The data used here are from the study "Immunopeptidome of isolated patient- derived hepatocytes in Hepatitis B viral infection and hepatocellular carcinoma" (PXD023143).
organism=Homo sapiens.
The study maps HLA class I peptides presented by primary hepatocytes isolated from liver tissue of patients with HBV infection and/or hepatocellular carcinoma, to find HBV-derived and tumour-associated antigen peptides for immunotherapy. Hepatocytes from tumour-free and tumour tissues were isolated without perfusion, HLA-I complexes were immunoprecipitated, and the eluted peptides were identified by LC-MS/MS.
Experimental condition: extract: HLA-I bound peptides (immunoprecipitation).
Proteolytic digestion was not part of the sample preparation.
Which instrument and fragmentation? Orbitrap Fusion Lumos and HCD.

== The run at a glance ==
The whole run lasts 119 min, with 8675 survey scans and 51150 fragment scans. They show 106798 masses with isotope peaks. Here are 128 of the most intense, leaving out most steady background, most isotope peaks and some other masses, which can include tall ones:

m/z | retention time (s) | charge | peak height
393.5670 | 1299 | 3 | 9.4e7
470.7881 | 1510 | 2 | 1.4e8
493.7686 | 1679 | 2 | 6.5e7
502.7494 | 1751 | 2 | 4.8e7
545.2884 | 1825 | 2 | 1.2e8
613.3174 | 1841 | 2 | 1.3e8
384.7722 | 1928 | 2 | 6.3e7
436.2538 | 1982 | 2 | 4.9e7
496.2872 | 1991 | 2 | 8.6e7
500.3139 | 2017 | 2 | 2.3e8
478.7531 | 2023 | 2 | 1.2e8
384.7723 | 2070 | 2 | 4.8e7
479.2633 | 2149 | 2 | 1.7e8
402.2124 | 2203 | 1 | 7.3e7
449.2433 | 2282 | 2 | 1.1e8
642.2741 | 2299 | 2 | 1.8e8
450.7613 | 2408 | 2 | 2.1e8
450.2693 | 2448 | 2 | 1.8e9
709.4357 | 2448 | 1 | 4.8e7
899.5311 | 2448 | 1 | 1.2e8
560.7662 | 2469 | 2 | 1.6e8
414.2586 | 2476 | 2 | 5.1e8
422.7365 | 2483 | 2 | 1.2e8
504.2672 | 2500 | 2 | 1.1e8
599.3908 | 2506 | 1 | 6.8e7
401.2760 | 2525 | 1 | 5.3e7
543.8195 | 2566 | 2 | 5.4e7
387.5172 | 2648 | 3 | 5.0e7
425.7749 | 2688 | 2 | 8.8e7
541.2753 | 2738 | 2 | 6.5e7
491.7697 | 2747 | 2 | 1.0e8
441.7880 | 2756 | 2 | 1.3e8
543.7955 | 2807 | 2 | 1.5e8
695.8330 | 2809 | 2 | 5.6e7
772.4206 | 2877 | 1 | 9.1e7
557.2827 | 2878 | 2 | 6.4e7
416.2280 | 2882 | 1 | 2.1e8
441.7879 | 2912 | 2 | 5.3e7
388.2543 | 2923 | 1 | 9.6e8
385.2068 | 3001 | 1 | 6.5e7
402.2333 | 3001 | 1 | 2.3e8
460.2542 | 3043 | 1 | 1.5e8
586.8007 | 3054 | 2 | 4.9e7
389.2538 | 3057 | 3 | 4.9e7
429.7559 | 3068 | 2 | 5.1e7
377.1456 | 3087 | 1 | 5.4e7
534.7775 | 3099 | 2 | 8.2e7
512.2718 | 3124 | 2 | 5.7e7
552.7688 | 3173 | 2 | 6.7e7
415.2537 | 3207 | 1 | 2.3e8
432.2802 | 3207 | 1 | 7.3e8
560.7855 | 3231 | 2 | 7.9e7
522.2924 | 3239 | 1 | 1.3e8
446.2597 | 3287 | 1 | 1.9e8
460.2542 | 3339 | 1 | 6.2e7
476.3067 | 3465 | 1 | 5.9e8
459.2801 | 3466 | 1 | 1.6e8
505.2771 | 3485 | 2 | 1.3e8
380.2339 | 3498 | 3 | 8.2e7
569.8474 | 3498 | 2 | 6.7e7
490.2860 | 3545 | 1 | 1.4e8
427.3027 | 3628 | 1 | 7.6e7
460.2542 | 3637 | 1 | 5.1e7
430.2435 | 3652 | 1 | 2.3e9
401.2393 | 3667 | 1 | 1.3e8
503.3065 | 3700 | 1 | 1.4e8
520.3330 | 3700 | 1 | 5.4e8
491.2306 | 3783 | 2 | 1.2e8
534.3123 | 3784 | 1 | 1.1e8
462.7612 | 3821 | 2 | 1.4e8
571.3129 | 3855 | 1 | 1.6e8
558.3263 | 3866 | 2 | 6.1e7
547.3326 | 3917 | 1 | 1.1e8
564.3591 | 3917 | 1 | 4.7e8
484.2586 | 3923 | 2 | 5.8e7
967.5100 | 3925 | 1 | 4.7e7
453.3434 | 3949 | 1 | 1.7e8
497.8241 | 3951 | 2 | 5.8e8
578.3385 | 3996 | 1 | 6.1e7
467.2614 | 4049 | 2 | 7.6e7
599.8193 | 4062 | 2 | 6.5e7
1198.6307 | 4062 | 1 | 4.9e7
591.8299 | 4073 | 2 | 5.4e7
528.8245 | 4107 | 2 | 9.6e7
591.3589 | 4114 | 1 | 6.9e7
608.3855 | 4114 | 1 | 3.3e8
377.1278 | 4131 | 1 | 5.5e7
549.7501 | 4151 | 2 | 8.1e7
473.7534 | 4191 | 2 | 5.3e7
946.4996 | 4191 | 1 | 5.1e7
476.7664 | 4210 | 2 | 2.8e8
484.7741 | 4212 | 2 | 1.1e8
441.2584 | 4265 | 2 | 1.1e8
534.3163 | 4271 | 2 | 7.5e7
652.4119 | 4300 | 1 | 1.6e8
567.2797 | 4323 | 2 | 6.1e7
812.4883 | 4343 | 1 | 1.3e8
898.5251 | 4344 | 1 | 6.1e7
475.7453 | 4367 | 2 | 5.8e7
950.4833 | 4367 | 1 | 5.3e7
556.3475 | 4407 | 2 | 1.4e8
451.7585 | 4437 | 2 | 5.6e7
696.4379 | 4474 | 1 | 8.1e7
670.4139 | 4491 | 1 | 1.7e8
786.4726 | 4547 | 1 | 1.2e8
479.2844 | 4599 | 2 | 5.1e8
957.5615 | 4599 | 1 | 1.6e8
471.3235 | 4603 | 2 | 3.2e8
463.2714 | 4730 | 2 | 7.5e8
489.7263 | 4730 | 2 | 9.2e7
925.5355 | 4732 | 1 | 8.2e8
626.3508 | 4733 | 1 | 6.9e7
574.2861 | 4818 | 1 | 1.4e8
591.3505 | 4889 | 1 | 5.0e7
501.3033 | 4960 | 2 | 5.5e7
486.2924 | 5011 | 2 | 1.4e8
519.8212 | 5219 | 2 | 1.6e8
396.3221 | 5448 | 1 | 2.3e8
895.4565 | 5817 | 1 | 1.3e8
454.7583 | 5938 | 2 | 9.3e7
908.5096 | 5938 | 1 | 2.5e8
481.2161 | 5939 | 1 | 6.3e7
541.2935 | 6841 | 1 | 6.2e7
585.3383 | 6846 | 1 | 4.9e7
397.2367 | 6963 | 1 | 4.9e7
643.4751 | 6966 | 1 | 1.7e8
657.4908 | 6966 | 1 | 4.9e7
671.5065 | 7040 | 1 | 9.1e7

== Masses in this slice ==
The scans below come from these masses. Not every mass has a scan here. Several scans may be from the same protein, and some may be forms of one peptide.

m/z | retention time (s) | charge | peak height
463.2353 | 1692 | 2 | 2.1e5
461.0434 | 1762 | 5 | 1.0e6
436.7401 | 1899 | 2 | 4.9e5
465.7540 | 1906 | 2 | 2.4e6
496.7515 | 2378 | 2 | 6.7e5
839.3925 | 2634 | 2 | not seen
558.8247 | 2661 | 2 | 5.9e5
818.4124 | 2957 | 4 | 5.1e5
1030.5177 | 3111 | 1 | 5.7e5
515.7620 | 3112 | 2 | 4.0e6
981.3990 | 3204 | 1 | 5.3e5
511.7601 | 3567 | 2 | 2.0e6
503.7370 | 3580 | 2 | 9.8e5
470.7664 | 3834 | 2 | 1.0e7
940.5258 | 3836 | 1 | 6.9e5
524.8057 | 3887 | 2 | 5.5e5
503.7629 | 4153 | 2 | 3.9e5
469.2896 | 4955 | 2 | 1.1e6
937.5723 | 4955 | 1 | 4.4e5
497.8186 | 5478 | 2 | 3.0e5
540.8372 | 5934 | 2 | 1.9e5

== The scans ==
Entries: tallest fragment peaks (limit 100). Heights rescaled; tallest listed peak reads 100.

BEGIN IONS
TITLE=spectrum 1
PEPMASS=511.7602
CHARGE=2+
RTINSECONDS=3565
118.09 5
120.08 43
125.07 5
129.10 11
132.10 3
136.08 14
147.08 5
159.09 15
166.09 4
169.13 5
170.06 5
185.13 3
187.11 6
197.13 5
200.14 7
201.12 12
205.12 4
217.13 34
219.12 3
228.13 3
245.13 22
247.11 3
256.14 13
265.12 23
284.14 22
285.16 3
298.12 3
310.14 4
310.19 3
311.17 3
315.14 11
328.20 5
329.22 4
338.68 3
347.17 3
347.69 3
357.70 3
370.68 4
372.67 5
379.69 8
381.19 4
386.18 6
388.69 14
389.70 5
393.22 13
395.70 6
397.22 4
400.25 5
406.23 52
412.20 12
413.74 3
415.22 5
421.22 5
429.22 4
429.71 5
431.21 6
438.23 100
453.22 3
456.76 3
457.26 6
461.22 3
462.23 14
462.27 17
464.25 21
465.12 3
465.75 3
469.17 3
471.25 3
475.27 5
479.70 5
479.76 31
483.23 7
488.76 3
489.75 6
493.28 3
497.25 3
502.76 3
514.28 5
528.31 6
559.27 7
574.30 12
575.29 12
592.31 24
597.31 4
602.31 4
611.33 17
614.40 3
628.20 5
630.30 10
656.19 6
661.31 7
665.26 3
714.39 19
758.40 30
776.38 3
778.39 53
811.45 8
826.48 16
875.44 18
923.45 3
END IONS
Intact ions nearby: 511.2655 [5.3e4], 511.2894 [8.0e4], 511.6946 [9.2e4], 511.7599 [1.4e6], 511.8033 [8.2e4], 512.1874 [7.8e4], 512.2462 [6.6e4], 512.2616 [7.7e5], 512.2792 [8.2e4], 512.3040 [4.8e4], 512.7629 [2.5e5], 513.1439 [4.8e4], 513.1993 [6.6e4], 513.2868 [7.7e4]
Putative peptide: FPWQAKM(ox)V
Confidence: 0.99
Close rivals: -
Protein: Haptoglobin-related protein (HPR, P00739) (or a close relative)
Peak labels: 118.09 y1; 120.08 imm F; 159.09 imm W; 200.14 int(AK); 201.12 y2-CH4SO; 217.13 a2; 245.13 b2; 247.11 y2-H2O; 256.14 int(PW-CO); 265.12 y2; 284.14 int(PW); 315.14 int(WQ); 328.20 int(QAK); 329.22 y3-CH4SO; 347.17 int(AKM(ox)); 357.70 y6-CH4SO++; 381.19 y6-NH3++; 386.18 int(WQA); 389.70 y6++; 393.22 y3; 400.25 y4-CH4SO; 406.23 y7-CH4SO++; 412.20 int(PWQ); 429.71 y7-NH3++; 431.21 b3; 438.23 y7++; 453.22 b7++; 464.25 y4; 479.76 precursor-CH4SO++; 483.23 int(PWQA); 502.76 precursor-H2O++; 514.28 int(WQAK); 528.31 y5-CH4SO; 559.27 b4; 575.29 y5-NH3; 592.31 y5; 602.31 a5; 611.33 int(PWQAK); 630.30 b5; 714.39 y6-CH4SO; 758.40 b6; 778.39 y6; 811.45 y7-CH4SO; 875.44 y7

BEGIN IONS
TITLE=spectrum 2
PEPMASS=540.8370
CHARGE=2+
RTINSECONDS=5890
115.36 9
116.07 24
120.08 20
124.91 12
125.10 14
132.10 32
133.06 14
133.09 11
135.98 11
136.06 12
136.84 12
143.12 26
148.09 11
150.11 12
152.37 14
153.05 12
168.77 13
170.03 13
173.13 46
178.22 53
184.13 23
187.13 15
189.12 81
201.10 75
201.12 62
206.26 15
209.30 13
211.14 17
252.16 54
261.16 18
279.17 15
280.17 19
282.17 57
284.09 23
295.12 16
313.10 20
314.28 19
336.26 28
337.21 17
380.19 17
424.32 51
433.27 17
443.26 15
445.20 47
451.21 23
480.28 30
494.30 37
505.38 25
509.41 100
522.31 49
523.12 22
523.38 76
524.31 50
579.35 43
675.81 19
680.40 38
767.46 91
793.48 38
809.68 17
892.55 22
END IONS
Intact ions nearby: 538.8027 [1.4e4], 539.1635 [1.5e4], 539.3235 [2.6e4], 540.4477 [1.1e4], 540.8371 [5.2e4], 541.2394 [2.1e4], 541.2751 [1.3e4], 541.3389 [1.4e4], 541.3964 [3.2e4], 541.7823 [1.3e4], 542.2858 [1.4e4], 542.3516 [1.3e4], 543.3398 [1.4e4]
Putative peptide: SLLPPTALVGL
Confidence: 0.99
Close rivals: -
Protein: Protein transport protein Sec23A (SEC23A, Q15436)
Peak labels: 132.10 y1; 173.13 a2; 189.12 y2; 201.12 b2; 480.28 int(PPTAL); 579.35 int(PPTALV); 680.40 b7; 767.46 y8; 793.48 b8; 892.55 b9

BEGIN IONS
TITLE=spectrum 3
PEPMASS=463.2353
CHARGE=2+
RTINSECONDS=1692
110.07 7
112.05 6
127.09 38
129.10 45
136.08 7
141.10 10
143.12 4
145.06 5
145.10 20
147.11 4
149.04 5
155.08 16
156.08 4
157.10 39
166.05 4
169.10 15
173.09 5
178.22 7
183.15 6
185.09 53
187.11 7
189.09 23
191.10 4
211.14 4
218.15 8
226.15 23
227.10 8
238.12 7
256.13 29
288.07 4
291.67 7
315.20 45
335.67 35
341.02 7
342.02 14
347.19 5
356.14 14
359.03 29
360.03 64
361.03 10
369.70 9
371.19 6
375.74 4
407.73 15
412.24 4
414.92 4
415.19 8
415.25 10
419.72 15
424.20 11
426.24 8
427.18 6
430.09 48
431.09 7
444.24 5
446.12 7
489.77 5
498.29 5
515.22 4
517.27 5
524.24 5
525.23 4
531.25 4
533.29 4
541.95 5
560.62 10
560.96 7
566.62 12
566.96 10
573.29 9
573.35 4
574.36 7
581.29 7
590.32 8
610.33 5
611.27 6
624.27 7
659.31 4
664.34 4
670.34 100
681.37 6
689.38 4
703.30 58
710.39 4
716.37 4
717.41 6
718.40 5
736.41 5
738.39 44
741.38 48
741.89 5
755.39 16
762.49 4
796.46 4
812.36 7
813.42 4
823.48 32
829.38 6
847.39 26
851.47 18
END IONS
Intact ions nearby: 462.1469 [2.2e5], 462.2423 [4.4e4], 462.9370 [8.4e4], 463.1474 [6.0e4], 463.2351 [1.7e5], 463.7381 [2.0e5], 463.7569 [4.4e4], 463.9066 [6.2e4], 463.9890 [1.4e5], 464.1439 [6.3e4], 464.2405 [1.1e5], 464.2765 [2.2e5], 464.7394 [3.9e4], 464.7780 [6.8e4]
Putative peptide: SPAPEEPKA
Confidence: 0.99
Close rivals: -
Protein: Neurabin-2 (PPP1R9B, Q96SB3)
Peak labels: 157.10 a2; 185.09 b2; 218.15 y2; 238.12 b3-H2O; 256.13 b3; 315.20 y3; 335.67 y6++; 356.14 int(PEE); 371.19 y7++; 419.72 y8++; 426.24 y4-H2O; 427.18 int(APEE); 444.24 y4; 524.24 int(PAPEE); 573.29 y5; 581.29 int(PEEPK); 611.27 b6; 670.34 y6; 741.38 y7

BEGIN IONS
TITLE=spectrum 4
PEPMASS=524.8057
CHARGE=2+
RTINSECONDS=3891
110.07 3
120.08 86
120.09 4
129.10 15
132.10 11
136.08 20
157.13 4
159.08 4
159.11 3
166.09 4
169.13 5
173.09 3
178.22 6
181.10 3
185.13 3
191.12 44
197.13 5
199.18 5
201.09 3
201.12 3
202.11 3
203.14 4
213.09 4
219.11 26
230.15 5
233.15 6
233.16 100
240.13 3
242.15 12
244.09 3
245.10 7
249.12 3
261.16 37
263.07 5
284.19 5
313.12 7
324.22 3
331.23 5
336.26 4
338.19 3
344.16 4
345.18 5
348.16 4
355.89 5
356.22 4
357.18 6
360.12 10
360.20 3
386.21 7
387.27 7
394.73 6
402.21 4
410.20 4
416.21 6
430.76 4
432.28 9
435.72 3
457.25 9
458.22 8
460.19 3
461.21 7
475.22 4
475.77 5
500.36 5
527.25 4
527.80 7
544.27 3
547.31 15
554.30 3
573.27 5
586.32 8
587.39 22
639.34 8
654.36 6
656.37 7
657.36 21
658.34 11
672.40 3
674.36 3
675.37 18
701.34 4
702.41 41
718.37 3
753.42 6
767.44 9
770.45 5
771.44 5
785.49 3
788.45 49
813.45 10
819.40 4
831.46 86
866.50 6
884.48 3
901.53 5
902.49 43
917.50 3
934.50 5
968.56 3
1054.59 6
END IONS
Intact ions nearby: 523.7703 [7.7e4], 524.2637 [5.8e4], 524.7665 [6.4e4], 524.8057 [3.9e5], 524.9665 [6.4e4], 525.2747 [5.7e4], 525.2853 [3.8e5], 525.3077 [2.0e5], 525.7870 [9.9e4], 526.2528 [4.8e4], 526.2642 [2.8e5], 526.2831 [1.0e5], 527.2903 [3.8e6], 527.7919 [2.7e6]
Putative peptide: FILQDTKAL
Confidence: 0.99
Close rivals: -
Protein: Complement C2 (C2, P06681)
Peak labels: 120.08 imm F; 132.10 y1; 185.13 y2-H2O; 203.14 y2; 233.16 a2; 261.16 b2; 331.23 y3; 338.19 y6++; 345.18 int(DTK); 357.18 int(LQD); 386.21 y7-NH3++; 394.73 y7++; 416.21 int(DTKA); 432.28 y4; 458.22 int(LQDT); 547.31 y5; 657.36 y6-H2O; 658.34 y6-NH3; 675.37 y6; 718.37 b6; 770.45 y7-H2O; 788.45 y7; 901.53 y8; 917.50 b8

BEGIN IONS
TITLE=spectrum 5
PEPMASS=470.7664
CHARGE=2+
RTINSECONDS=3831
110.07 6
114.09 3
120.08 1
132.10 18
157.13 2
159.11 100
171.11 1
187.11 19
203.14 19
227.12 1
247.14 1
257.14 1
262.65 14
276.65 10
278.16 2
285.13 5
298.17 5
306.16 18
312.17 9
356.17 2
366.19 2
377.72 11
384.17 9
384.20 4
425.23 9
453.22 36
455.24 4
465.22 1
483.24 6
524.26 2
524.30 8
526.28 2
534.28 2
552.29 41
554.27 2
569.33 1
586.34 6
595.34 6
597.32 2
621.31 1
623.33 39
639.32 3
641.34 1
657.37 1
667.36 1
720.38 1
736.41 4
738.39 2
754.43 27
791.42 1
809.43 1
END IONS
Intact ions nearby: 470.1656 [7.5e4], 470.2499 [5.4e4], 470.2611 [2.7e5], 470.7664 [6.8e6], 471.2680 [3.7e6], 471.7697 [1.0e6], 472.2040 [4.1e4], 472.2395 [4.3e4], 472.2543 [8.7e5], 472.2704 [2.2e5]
Putative peptide: SVPAHFVAL
Confidence: 0.99
Close rivals: -
Protein: Complement C2 (C2, P06681)
Peak labels: 110.07 imm H; 114.09 y1-H2O; 120.08 imm F; 132.10 y1; 159.11 a2; 171.11 int(VA); 187.11 b2; 203.14 y2; 247.14 int(FV); 257.14 int(HF-CO); 285.13 int(HF); 306.16 int(PAH); 356.17 int(AHF); 377.72 y7++; 384.20 int(HFV); 453.22 int(PAHF); 455.24 int(AHFV); 552.29 int(PAHFV); 586.34 y5; 621.31 b6-H2O; 623.33 int(PAHFVA); 639.32 b6; 657.37 y6; 720.38 b7-H2O; 738.39 b7; 754.43 y7; 791.42 b8-H2O; 809.43 b8

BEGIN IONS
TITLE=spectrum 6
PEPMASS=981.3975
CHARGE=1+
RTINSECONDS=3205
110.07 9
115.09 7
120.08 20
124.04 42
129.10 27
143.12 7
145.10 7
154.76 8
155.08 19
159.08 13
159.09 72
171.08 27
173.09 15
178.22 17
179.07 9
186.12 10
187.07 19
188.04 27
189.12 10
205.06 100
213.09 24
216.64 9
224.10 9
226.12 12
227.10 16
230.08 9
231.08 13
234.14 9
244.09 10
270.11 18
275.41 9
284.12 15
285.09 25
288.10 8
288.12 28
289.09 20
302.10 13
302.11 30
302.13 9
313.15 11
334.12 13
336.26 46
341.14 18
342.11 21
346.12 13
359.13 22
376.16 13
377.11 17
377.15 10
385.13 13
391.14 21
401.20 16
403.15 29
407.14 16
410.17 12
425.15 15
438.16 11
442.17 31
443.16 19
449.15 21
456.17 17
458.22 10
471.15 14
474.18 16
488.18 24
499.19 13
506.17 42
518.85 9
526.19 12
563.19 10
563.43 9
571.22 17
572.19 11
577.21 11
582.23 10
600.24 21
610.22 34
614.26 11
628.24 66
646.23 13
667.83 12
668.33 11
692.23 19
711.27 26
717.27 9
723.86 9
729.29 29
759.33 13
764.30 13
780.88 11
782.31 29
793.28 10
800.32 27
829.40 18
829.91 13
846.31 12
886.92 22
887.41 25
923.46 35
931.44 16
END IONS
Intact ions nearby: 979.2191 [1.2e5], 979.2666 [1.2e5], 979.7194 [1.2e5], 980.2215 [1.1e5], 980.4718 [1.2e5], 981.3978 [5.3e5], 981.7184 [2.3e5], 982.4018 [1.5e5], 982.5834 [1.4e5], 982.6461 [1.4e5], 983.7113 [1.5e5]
Putative peptide: GM(ox)WDGETAV
Confidence: 0.99
Close rivals: -
Protein: Complement C2 (C2, P06681)
Peak labels: 159.09 imm W; 189.12 y2; 205.06 b2; 391.14 b3; 401.20 y4-H2O; 442.17 b4-CH4SO; 458.22 y5-H2O; 499.19 b5-CH4SO; 506.17 b4; 563.19 b5; 628.24 b6-CH4SO; 692.23 b6; 729.29 b7-CH4SO; 759.33 y7-H2O; 793.28 b7; 800.32 b8-CH4SO; 846.31 b8-H2O

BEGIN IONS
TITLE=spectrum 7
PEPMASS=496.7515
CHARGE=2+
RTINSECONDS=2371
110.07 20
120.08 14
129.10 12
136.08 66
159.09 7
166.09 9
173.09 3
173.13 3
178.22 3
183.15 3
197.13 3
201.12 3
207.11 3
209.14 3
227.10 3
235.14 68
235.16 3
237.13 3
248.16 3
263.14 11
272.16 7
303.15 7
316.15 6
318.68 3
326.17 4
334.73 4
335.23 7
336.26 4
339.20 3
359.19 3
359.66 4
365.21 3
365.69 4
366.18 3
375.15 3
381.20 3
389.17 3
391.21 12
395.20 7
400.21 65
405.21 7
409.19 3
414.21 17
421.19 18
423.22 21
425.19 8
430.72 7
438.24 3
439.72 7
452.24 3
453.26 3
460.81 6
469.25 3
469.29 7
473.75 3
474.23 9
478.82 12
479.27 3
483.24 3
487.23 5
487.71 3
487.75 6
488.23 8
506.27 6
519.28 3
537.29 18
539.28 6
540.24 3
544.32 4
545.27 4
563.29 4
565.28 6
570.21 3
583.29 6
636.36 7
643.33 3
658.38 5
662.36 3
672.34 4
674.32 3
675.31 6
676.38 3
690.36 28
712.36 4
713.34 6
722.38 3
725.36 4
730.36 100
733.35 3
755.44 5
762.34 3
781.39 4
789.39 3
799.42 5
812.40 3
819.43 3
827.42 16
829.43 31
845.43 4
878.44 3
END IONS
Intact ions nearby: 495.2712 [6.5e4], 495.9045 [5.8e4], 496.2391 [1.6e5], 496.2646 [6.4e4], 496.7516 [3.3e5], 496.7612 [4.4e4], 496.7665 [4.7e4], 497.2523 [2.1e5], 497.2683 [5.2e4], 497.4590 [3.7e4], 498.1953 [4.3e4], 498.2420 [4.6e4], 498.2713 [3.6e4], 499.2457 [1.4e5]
Putative peptide: YVSRPSHF
Confidence: 0.99
Close rivals: -
Protein: Signal transducer and activator of transcription 2 (STAT2, P52630)
Peak labels: 110.07 imm H; 120.08 imm F; 136.08 imm Y; 166.09 y1; 235.14 a2; 263.14 b2; 303.15 y2; 365.69 y6++; 405.21 b7-H2O++; 414.21 b7++; 487.23 y4; 487.75 precursor-H2O++; 488.23 precursor-NH3++; 506.27 b4; 643.33 y5; 662.36 a6; 672.34 b6-H2O; 690.36 b6; 712.36 y6-H2O; 713.34 y6-NH3; 730.36 y6; 799.42 a7; 812.40 y7-NH3; 827.42 b7; 829.43 y7

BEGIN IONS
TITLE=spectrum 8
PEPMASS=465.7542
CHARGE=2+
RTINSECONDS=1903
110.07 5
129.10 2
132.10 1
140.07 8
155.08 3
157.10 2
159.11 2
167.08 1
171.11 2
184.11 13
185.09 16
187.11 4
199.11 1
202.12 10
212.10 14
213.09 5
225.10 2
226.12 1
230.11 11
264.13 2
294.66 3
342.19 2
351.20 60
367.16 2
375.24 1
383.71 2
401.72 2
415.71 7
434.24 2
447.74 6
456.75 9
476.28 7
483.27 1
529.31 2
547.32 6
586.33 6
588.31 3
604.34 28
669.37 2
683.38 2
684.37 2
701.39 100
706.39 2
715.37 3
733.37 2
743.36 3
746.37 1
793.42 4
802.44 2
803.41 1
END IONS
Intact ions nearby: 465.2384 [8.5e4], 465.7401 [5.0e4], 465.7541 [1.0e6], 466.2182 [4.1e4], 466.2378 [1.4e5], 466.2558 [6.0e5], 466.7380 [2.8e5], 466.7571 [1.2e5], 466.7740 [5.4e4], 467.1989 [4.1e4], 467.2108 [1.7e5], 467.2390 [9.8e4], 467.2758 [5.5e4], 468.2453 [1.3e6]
Putative peptide: QTPGATRSL
Confidence: 0.99
Close rivals: -
Protein: Complement C2 (C2, P06681)
Peak labels: 132.10 y1; 155.08 int(PG); 171.11 int(TP-CO); 199.11 int(TP); 202.12 a2; 212.10 b2-H2O; 213.09 b2-NH3; 226.12 int(PGA); 230.11 b2; 342.19 y7-H2O++; 351.20 y7++; 367.16 b4-NH3; 375.24 y3; 401.72 y8++; 456.75 precursor-H2O++; 476.28 y4; 483.27 int(PGATR); 529.31 y5-H2O; 547.32 y5; 586.33 y6-H2O; 604.34 y6; 683.38 y7-H2O; 684.37 y7-NH3; 701.39 y7; 802.44 y8

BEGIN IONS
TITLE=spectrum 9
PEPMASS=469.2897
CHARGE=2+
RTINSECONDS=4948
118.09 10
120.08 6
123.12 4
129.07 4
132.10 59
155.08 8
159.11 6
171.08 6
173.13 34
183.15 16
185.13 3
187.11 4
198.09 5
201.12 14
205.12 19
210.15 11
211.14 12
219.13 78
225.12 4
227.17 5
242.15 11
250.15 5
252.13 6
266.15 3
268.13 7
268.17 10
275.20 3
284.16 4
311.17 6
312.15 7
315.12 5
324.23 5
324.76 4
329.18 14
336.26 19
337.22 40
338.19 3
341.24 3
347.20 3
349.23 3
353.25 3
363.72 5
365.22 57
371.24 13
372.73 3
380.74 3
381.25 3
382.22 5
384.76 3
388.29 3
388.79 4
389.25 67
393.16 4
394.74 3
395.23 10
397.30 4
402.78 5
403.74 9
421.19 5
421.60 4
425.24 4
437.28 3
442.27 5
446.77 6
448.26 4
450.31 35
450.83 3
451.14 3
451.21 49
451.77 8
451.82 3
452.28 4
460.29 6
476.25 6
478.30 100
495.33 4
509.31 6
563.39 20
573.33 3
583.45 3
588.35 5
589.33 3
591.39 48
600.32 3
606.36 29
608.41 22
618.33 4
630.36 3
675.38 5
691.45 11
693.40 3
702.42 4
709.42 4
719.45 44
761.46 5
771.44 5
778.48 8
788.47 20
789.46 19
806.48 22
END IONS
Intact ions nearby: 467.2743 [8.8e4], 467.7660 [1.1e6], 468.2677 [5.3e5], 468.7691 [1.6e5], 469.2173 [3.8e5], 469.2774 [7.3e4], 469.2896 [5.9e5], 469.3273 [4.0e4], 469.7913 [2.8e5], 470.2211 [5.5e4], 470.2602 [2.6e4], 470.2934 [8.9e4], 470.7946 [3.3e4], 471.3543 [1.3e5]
Putative peptide: LPGPILQSI
Confidence: 0.90
Close rivals: PGPILQSIL 0.05
More than one peptide fits the precursor and some of the fragments.
Protein: Leucine-rich repeat-containing protein 41 (LRRC41, Q15345)
Peak labels under the best match: 132.10 y1; 155.08 int(PG); 183.15 a2; 201.12 y2-H2O; 211.14 b2; 219.13 y2; 227.17 int(IL); 242.15 int(LQ); 250.15 b3-H2O; 252.13 int(PGP); 268.17 b3; 324.23 int(PIL); 329.18 y3-H2O; 337.22 a4; 347.20 y3; 365.22 b4; 381.25 int(GPIL); 442.27 y4-H2O; 450.31 a5; 452.28 int(PILQ); 460.29 precursor-H2O++; 478.30 b5; 563.39 a6; 591.39 b6; 606.36 int(PGPILQ); 691.45 a7; 702.42 b7-NH3; 709.42 y7-H2O; 719.45 b7; 778.48 a8; 788.47 b8-H2O; 806.48 b8

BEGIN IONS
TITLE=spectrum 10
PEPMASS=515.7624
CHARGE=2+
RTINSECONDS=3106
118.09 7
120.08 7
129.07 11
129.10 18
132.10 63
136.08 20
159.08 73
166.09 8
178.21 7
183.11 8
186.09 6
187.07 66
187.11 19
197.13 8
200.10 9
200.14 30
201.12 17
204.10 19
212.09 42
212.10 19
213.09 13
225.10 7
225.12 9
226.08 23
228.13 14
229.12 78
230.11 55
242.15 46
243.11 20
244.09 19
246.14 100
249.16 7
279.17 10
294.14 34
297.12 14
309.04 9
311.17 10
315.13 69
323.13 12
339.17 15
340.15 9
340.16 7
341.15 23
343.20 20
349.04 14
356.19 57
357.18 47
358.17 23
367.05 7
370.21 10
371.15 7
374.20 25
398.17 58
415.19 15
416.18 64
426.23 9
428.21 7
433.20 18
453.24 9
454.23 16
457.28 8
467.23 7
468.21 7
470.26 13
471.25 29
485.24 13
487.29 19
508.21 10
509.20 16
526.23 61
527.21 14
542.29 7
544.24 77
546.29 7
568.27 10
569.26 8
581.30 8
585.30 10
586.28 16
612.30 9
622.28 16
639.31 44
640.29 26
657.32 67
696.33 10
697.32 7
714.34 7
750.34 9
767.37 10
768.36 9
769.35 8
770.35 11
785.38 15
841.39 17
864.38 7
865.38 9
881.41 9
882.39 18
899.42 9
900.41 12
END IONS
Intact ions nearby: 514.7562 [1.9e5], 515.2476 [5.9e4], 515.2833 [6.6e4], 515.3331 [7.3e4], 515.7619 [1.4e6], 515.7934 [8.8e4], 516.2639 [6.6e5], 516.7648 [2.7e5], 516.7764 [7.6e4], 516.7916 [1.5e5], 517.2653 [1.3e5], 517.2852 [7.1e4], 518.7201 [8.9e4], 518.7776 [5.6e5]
Putative peptide: DAQTQIQNI
Confidence: 0.99
Close rivals: -
Protein: Protein transport protein Sec23A (SEC23A, Q15436)
Peak labels: 132.10 y1; 159.08 a2; 187.07 b2; 200.10 int(AQ); 212.10 int(QT-H2O); 228.13 y2-H2O; 229.12 y2-NH3; 230.11 int(QT); 242.15 int(QI); 243.11 int(QN); 246.14 y2; 297.12 b3-H2O; 315.13 b3; 340.16 int(QTQ-H2O); 343.20 int(TQI); 356.19 y3-H2O; 357.18 y3-NH3; 358.17 int(QTQ); 370.21 int(QIQ); 374.20 y3; 398.17 b4-H2O; 416.18 b4; 470.26 y4-NH3; 471.25 int(QTQI); 487.29 y4; 526.23 b5-H2O; 527.21 b5-NH3; 544.24 b5; 639.31 b6-H2O; 640.29 b6-NH3; 657.32 b6; 767.37 b7-H2O; 785.38 b7; 881.41 b8-H2O; 882.39 b8-NH3; 899.42 b8

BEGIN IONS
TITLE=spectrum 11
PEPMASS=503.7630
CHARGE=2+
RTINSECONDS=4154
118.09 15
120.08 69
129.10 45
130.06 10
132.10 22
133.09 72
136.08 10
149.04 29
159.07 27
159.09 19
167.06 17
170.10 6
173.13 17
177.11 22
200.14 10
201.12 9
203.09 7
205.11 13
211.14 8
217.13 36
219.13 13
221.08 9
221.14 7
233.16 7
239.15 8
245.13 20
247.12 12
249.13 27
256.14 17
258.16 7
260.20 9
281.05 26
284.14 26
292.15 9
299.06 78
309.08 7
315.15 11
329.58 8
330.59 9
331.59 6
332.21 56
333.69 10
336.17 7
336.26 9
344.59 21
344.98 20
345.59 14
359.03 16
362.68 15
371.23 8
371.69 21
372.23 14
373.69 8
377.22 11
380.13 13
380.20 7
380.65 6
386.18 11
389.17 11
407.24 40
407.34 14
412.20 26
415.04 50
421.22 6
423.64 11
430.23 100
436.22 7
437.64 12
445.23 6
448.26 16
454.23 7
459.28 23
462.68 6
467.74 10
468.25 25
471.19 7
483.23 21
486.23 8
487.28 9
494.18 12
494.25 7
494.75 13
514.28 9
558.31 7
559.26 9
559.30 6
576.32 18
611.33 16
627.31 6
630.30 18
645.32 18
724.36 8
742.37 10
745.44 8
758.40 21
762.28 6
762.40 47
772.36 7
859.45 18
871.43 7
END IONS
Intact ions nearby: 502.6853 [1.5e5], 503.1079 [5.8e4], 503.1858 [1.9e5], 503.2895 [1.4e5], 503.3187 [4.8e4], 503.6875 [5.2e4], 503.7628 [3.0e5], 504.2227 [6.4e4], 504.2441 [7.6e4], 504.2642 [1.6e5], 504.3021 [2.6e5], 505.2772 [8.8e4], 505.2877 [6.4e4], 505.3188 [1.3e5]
Relative to scan 1, this peptide measures about 15.99 Da lighter. Recurring here: scan 1's b2, b4, b5, b6 and y1. Shifted by that mass, divided by the ion's charge: that scan's b7++ to 445.23, y2 to 249.13, y3 to 377.22, y4 to 448.26, y5 to 576.32.
Putative peptide: FPWQAKMV
Confidence: 0.99
Close rivals: -
Protein: Haptoglobin-related protein (HPR, P00739) (or a close relative)
Peak labels: 118.09 y1; 120.08 imm F; 159.09 imm W; 217.13 a2; 245.13 b2; 249.13 y2; 377.22 y3; 386.18 int(WQA); 412.20 int(PWQ); 430.23 y7++; 436.22 b7-H2O++; 445.23 b7++; 448.26 y4; 483.23 int(PWQA); 514.28 int(WQAK); 559.26 b4; 559.30 y5-NH3; 576.32 y5; 611.33 int(PWQAK); 630.30 b5; 742.37 int(PWQAKM); 758.40 b6; 762.40 y6; 859.45 y7; 871.43 b7-H2O

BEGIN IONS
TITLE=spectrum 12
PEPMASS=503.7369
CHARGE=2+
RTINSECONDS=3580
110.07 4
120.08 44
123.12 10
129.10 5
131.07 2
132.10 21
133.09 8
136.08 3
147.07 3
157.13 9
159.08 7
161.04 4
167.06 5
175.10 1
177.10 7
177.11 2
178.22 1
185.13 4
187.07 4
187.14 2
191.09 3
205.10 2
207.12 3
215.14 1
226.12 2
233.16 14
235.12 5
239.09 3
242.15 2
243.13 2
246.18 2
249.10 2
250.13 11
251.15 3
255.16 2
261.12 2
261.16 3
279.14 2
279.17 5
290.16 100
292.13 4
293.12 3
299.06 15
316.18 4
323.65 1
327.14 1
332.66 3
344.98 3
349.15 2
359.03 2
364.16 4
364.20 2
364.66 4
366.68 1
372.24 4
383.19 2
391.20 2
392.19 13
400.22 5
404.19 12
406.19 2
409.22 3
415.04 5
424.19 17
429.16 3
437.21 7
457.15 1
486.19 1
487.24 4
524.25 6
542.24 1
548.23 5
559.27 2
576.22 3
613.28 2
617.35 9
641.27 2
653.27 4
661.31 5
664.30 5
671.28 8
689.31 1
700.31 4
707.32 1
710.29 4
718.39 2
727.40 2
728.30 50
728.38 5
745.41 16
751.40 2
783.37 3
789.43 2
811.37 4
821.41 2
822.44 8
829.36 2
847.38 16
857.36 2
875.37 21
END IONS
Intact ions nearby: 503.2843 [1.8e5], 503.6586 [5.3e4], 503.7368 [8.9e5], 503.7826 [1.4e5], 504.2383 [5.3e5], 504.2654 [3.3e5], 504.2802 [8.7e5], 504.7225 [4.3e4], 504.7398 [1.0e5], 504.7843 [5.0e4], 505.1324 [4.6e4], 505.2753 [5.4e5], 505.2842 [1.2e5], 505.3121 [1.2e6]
Putative peptide: DAIHSM(ox)GFI
Confidence: 0.99
Close rivals: -
Protein: Rho-associated protein kinase 1 (ROCK1, Q13464)
Peak labels: 110.07 imm H; 120.08 imm F; 132.10 y1; 159.08 a2; 187.07 b2; 261.16 y2-H2O; 279.17 y2; 327.14 b6-H2O++; 364.66 b7++; 409.22 a4; 429.16 int(HSM(ox)G); 437.21 b4; 524.25 b5; 653.27 b6-H2O; 664.30 b7-CH4SO; 671.28 b6; 689.31 y6-H2O; 700.31 a7; 707.32 y6; 710.29 b7-H2O; 728.30 b7; 811.37 b8-CH4SO; 847.38 a8; 857.36 b8-H2O; 875.37 b8

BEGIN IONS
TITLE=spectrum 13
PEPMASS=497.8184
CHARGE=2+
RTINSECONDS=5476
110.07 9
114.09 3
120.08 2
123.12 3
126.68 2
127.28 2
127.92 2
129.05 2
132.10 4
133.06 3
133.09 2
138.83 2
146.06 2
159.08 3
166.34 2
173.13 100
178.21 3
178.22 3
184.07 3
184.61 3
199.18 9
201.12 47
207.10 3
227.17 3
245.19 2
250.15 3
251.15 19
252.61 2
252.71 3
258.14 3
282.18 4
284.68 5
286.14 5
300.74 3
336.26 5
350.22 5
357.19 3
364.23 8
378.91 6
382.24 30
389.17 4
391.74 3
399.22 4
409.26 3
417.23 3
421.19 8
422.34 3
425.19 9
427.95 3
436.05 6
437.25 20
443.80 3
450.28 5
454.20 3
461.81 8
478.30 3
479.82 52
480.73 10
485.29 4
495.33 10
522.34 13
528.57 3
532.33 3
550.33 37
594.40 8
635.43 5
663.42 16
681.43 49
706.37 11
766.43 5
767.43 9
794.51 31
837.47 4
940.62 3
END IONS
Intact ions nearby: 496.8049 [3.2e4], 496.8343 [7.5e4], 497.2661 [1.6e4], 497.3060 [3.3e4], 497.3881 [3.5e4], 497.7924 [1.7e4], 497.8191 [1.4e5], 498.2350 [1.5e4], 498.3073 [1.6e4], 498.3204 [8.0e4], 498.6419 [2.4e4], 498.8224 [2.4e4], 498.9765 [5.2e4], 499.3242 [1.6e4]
Putative peptide: SLISVIHLI
Confidence: 0.99
Close rivals: -
Protein: CDP-diacylglycerol--inositol 3-phosphatidyltransferase (CDIPT, O14735)
Peak labels: 110.07 imm H; 114.09 y1-H2O; 132.10 y1; 173.13 a2; 201.12 b2; 227.17 y2-H2O; 245.19 y2; 251.15 int(IH); 350.22 int(VIH); 364.23 y3-H2O; 382.24 y3; 437.25 int(SVIH); 495.33 y4; 594.40 y5; 663.42 y6-H2O; 681.43 y6; 794.51 y7

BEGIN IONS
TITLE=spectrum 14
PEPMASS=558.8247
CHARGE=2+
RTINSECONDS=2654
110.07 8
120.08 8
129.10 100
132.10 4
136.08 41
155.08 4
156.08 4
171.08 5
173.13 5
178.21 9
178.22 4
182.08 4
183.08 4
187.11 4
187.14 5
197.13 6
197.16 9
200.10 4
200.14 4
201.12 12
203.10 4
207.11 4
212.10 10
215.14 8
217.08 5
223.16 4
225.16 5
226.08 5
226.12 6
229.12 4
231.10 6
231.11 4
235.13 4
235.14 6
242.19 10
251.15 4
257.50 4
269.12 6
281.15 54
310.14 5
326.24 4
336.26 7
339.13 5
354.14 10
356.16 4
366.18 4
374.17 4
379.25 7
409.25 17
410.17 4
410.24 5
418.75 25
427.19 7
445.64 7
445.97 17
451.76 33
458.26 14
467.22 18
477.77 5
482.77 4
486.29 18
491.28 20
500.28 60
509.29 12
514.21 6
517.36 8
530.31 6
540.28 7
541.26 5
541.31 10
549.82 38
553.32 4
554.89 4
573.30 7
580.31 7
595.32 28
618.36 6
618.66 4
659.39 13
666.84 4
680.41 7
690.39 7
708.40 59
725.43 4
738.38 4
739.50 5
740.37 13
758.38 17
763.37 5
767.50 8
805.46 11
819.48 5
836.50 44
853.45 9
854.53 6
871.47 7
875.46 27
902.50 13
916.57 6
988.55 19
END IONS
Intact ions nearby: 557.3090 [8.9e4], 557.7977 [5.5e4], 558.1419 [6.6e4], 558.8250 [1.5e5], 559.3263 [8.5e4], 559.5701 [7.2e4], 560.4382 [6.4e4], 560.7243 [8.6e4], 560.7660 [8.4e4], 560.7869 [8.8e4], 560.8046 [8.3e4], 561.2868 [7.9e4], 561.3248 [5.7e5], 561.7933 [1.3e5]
Putative peptide: KLTDHLKYV
Confidence: 0.99
Close rivals: -
Protein: Haptoglobin-related protein (HPR, P00739)
Peak labels: 110.07 imm H; 136.08 imm Y; 187.14 int(LT-CO); 197.13 int(LT-H2O); 215.14 int(LT); 217.08 int(TD); 223.16 int(HL-CO); 225.16 b2-NH3; 242.19 b2; 251.15 int(HL); 281.15 y2; 354.14 int(TDH); 366.18 int(DHL); 379.25 int(HLK); 409.25 y3; 410.24 b7-NH3++; 418.75 b7++; 458.26 b4; 467.22 int(LTDH); 491.28 b8-H2O++; 500.28 b8++; 549.82 precursor-H2O++; 595.32 b5; 659.39 y5; 680.41 a6; 690.39 b6-H2O; 708.40 b6; 819.48 b7-NH3; 836.50 b7; 875.46 y7; 988.55 y8

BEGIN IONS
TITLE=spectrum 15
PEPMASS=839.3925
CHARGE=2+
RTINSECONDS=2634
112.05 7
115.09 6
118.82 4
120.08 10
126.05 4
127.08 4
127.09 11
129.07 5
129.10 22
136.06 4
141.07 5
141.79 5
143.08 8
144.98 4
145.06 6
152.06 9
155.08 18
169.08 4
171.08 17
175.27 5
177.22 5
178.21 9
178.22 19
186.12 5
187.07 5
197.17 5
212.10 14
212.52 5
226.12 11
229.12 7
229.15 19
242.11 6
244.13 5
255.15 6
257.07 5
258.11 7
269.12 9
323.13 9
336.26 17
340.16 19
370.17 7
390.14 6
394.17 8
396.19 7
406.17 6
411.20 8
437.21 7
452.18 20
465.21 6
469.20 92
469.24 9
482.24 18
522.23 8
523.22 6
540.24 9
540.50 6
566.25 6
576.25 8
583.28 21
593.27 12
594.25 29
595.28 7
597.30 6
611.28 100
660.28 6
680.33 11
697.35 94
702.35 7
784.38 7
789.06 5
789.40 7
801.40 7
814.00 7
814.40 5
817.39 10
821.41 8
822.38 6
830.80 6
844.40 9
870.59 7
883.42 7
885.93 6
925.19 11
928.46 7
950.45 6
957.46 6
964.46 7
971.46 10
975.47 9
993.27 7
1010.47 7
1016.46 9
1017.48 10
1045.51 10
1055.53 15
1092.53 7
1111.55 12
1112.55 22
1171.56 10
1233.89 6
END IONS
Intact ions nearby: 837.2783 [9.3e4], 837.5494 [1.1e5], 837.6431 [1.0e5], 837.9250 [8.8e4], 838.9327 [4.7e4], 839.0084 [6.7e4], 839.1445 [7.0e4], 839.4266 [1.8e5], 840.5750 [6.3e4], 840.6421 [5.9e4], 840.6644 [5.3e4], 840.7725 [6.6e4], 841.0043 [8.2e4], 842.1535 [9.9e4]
Putative peptide: no reliable match

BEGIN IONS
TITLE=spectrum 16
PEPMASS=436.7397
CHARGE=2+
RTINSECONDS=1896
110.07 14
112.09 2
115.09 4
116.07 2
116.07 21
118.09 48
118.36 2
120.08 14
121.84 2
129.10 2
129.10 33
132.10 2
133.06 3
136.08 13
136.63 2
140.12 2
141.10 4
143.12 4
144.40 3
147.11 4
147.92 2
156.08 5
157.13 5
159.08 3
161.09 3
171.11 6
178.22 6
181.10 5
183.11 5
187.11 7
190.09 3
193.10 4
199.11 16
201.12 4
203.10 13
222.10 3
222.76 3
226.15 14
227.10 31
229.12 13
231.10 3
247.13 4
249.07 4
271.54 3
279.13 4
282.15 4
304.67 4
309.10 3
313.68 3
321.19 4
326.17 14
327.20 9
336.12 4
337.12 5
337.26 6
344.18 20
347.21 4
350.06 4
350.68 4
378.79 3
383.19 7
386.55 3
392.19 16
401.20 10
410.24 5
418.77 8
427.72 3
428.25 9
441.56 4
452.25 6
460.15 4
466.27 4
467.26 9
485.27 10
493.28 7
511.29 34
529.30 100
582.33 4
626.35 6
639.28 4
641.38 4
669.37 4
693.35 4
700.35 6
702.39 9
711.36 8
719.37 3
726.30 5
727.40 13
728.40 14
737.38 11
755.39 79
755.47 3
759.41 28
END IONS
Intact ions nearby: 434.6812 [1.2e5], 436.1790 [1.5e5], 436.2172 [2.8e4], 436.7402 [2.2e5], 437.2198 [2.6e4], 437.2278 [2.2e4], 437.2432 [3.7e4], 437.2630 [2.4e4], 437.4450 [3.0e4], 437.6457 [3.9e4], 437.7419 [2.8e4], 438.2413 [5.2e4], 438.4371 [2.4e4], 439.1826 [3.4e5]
Putative peptide: KPTTTPEV
Confidence: 0.99
Close rivals: -
Protein: Microtubule-associated protein 1B (MAP1B, P46821)
Peak labels: 118.09 y1; 171.11 int(PT-CO); 181.10 int(PT-H2O); 199.11 int(PT); 203.10 int(TT); 226.15 b2; 227.10 int(PE); 229.12 y2-H2O; 247.13 y2; 304.67 b6-H2O++; 313.68 b6++; 326.17 y3-H2O; 327.20 b3; 344.18 y3; 401.20 int(PTTT); 410.24 b4-H2O; 428.25 b4; 511.29 b5-H2O; 529.30 b5; 626.35 b6; 727.40 a7; 737.38 b7-H2O; 755.39 b7

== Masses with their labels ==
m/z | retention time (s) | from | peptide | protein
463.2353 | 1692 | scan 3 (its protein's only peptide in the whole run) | SPAPEEPKA | PPP1R9B (rests on one peptide)
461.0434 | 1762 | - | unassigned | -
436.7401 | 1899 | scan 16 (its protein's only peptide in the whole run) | KPTTTPEV | MAP1B (rests on one peptide)
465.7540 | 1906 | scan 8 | QTPGATRSL | C2
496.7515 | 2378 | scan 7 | YVSRPSHF | STAT2
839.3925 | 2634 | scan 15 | unassigned | -
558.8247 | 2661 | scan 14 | KLTDHLKYV | HPR
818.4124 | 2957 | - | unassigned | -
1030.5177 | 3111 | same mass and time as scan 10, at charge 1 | DAQTQIQNI | SEC23A
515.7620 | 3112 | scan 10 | DAQTQIQNI | SEC23A
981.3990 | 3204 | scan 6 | GM(ox)WDGETAV | C2
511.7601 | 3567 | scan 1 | FPWQAKM(ox)V | HPR (or a close relative)
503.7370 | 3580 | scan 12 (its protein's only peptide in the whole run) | DAIHSM(ox)GFI | ROCK1 (rests on one peptide)
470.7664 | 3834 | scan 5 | SVPAHFVAL | C2
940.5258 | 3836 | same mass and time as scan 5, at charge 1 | SVPAHFVAL | C2
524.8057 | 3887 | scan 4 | FILQDTKAL | C2
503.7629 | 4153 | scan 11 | FPWQAKMV | HPR (or a close relative)
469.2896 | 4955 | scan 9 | LPGPILQSI | LRRC41
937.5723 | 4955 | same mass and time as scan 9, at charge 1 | LPGPILQSI | LRRC41
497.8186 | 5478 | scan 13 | SLISVIHLI | CDIPT
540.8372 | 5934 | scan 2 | SLLPPTALVGL | SEC23A

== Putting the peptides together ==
- Scans 1, 11 and 14: 2 peptides of Haptoglobin-related protein (HPR, P00739). These scans cover residues 115-122 and 233-241 of its 348 residues. 1 of the peptides could also come from a close relative.
- Scans 2 and 10: 2 peptides of Protein transport protein Sec23A (SEC23A, Q15436). These scans cover residues 156-166 and 505-513 of its 765 residues.
- Scans 4, 5, 6 and 8: 4 peptides of Complement C2 (C2, P06681). These scans cover residues 71-79, 135-143, 437-445 and 612-620 of its 752 residues.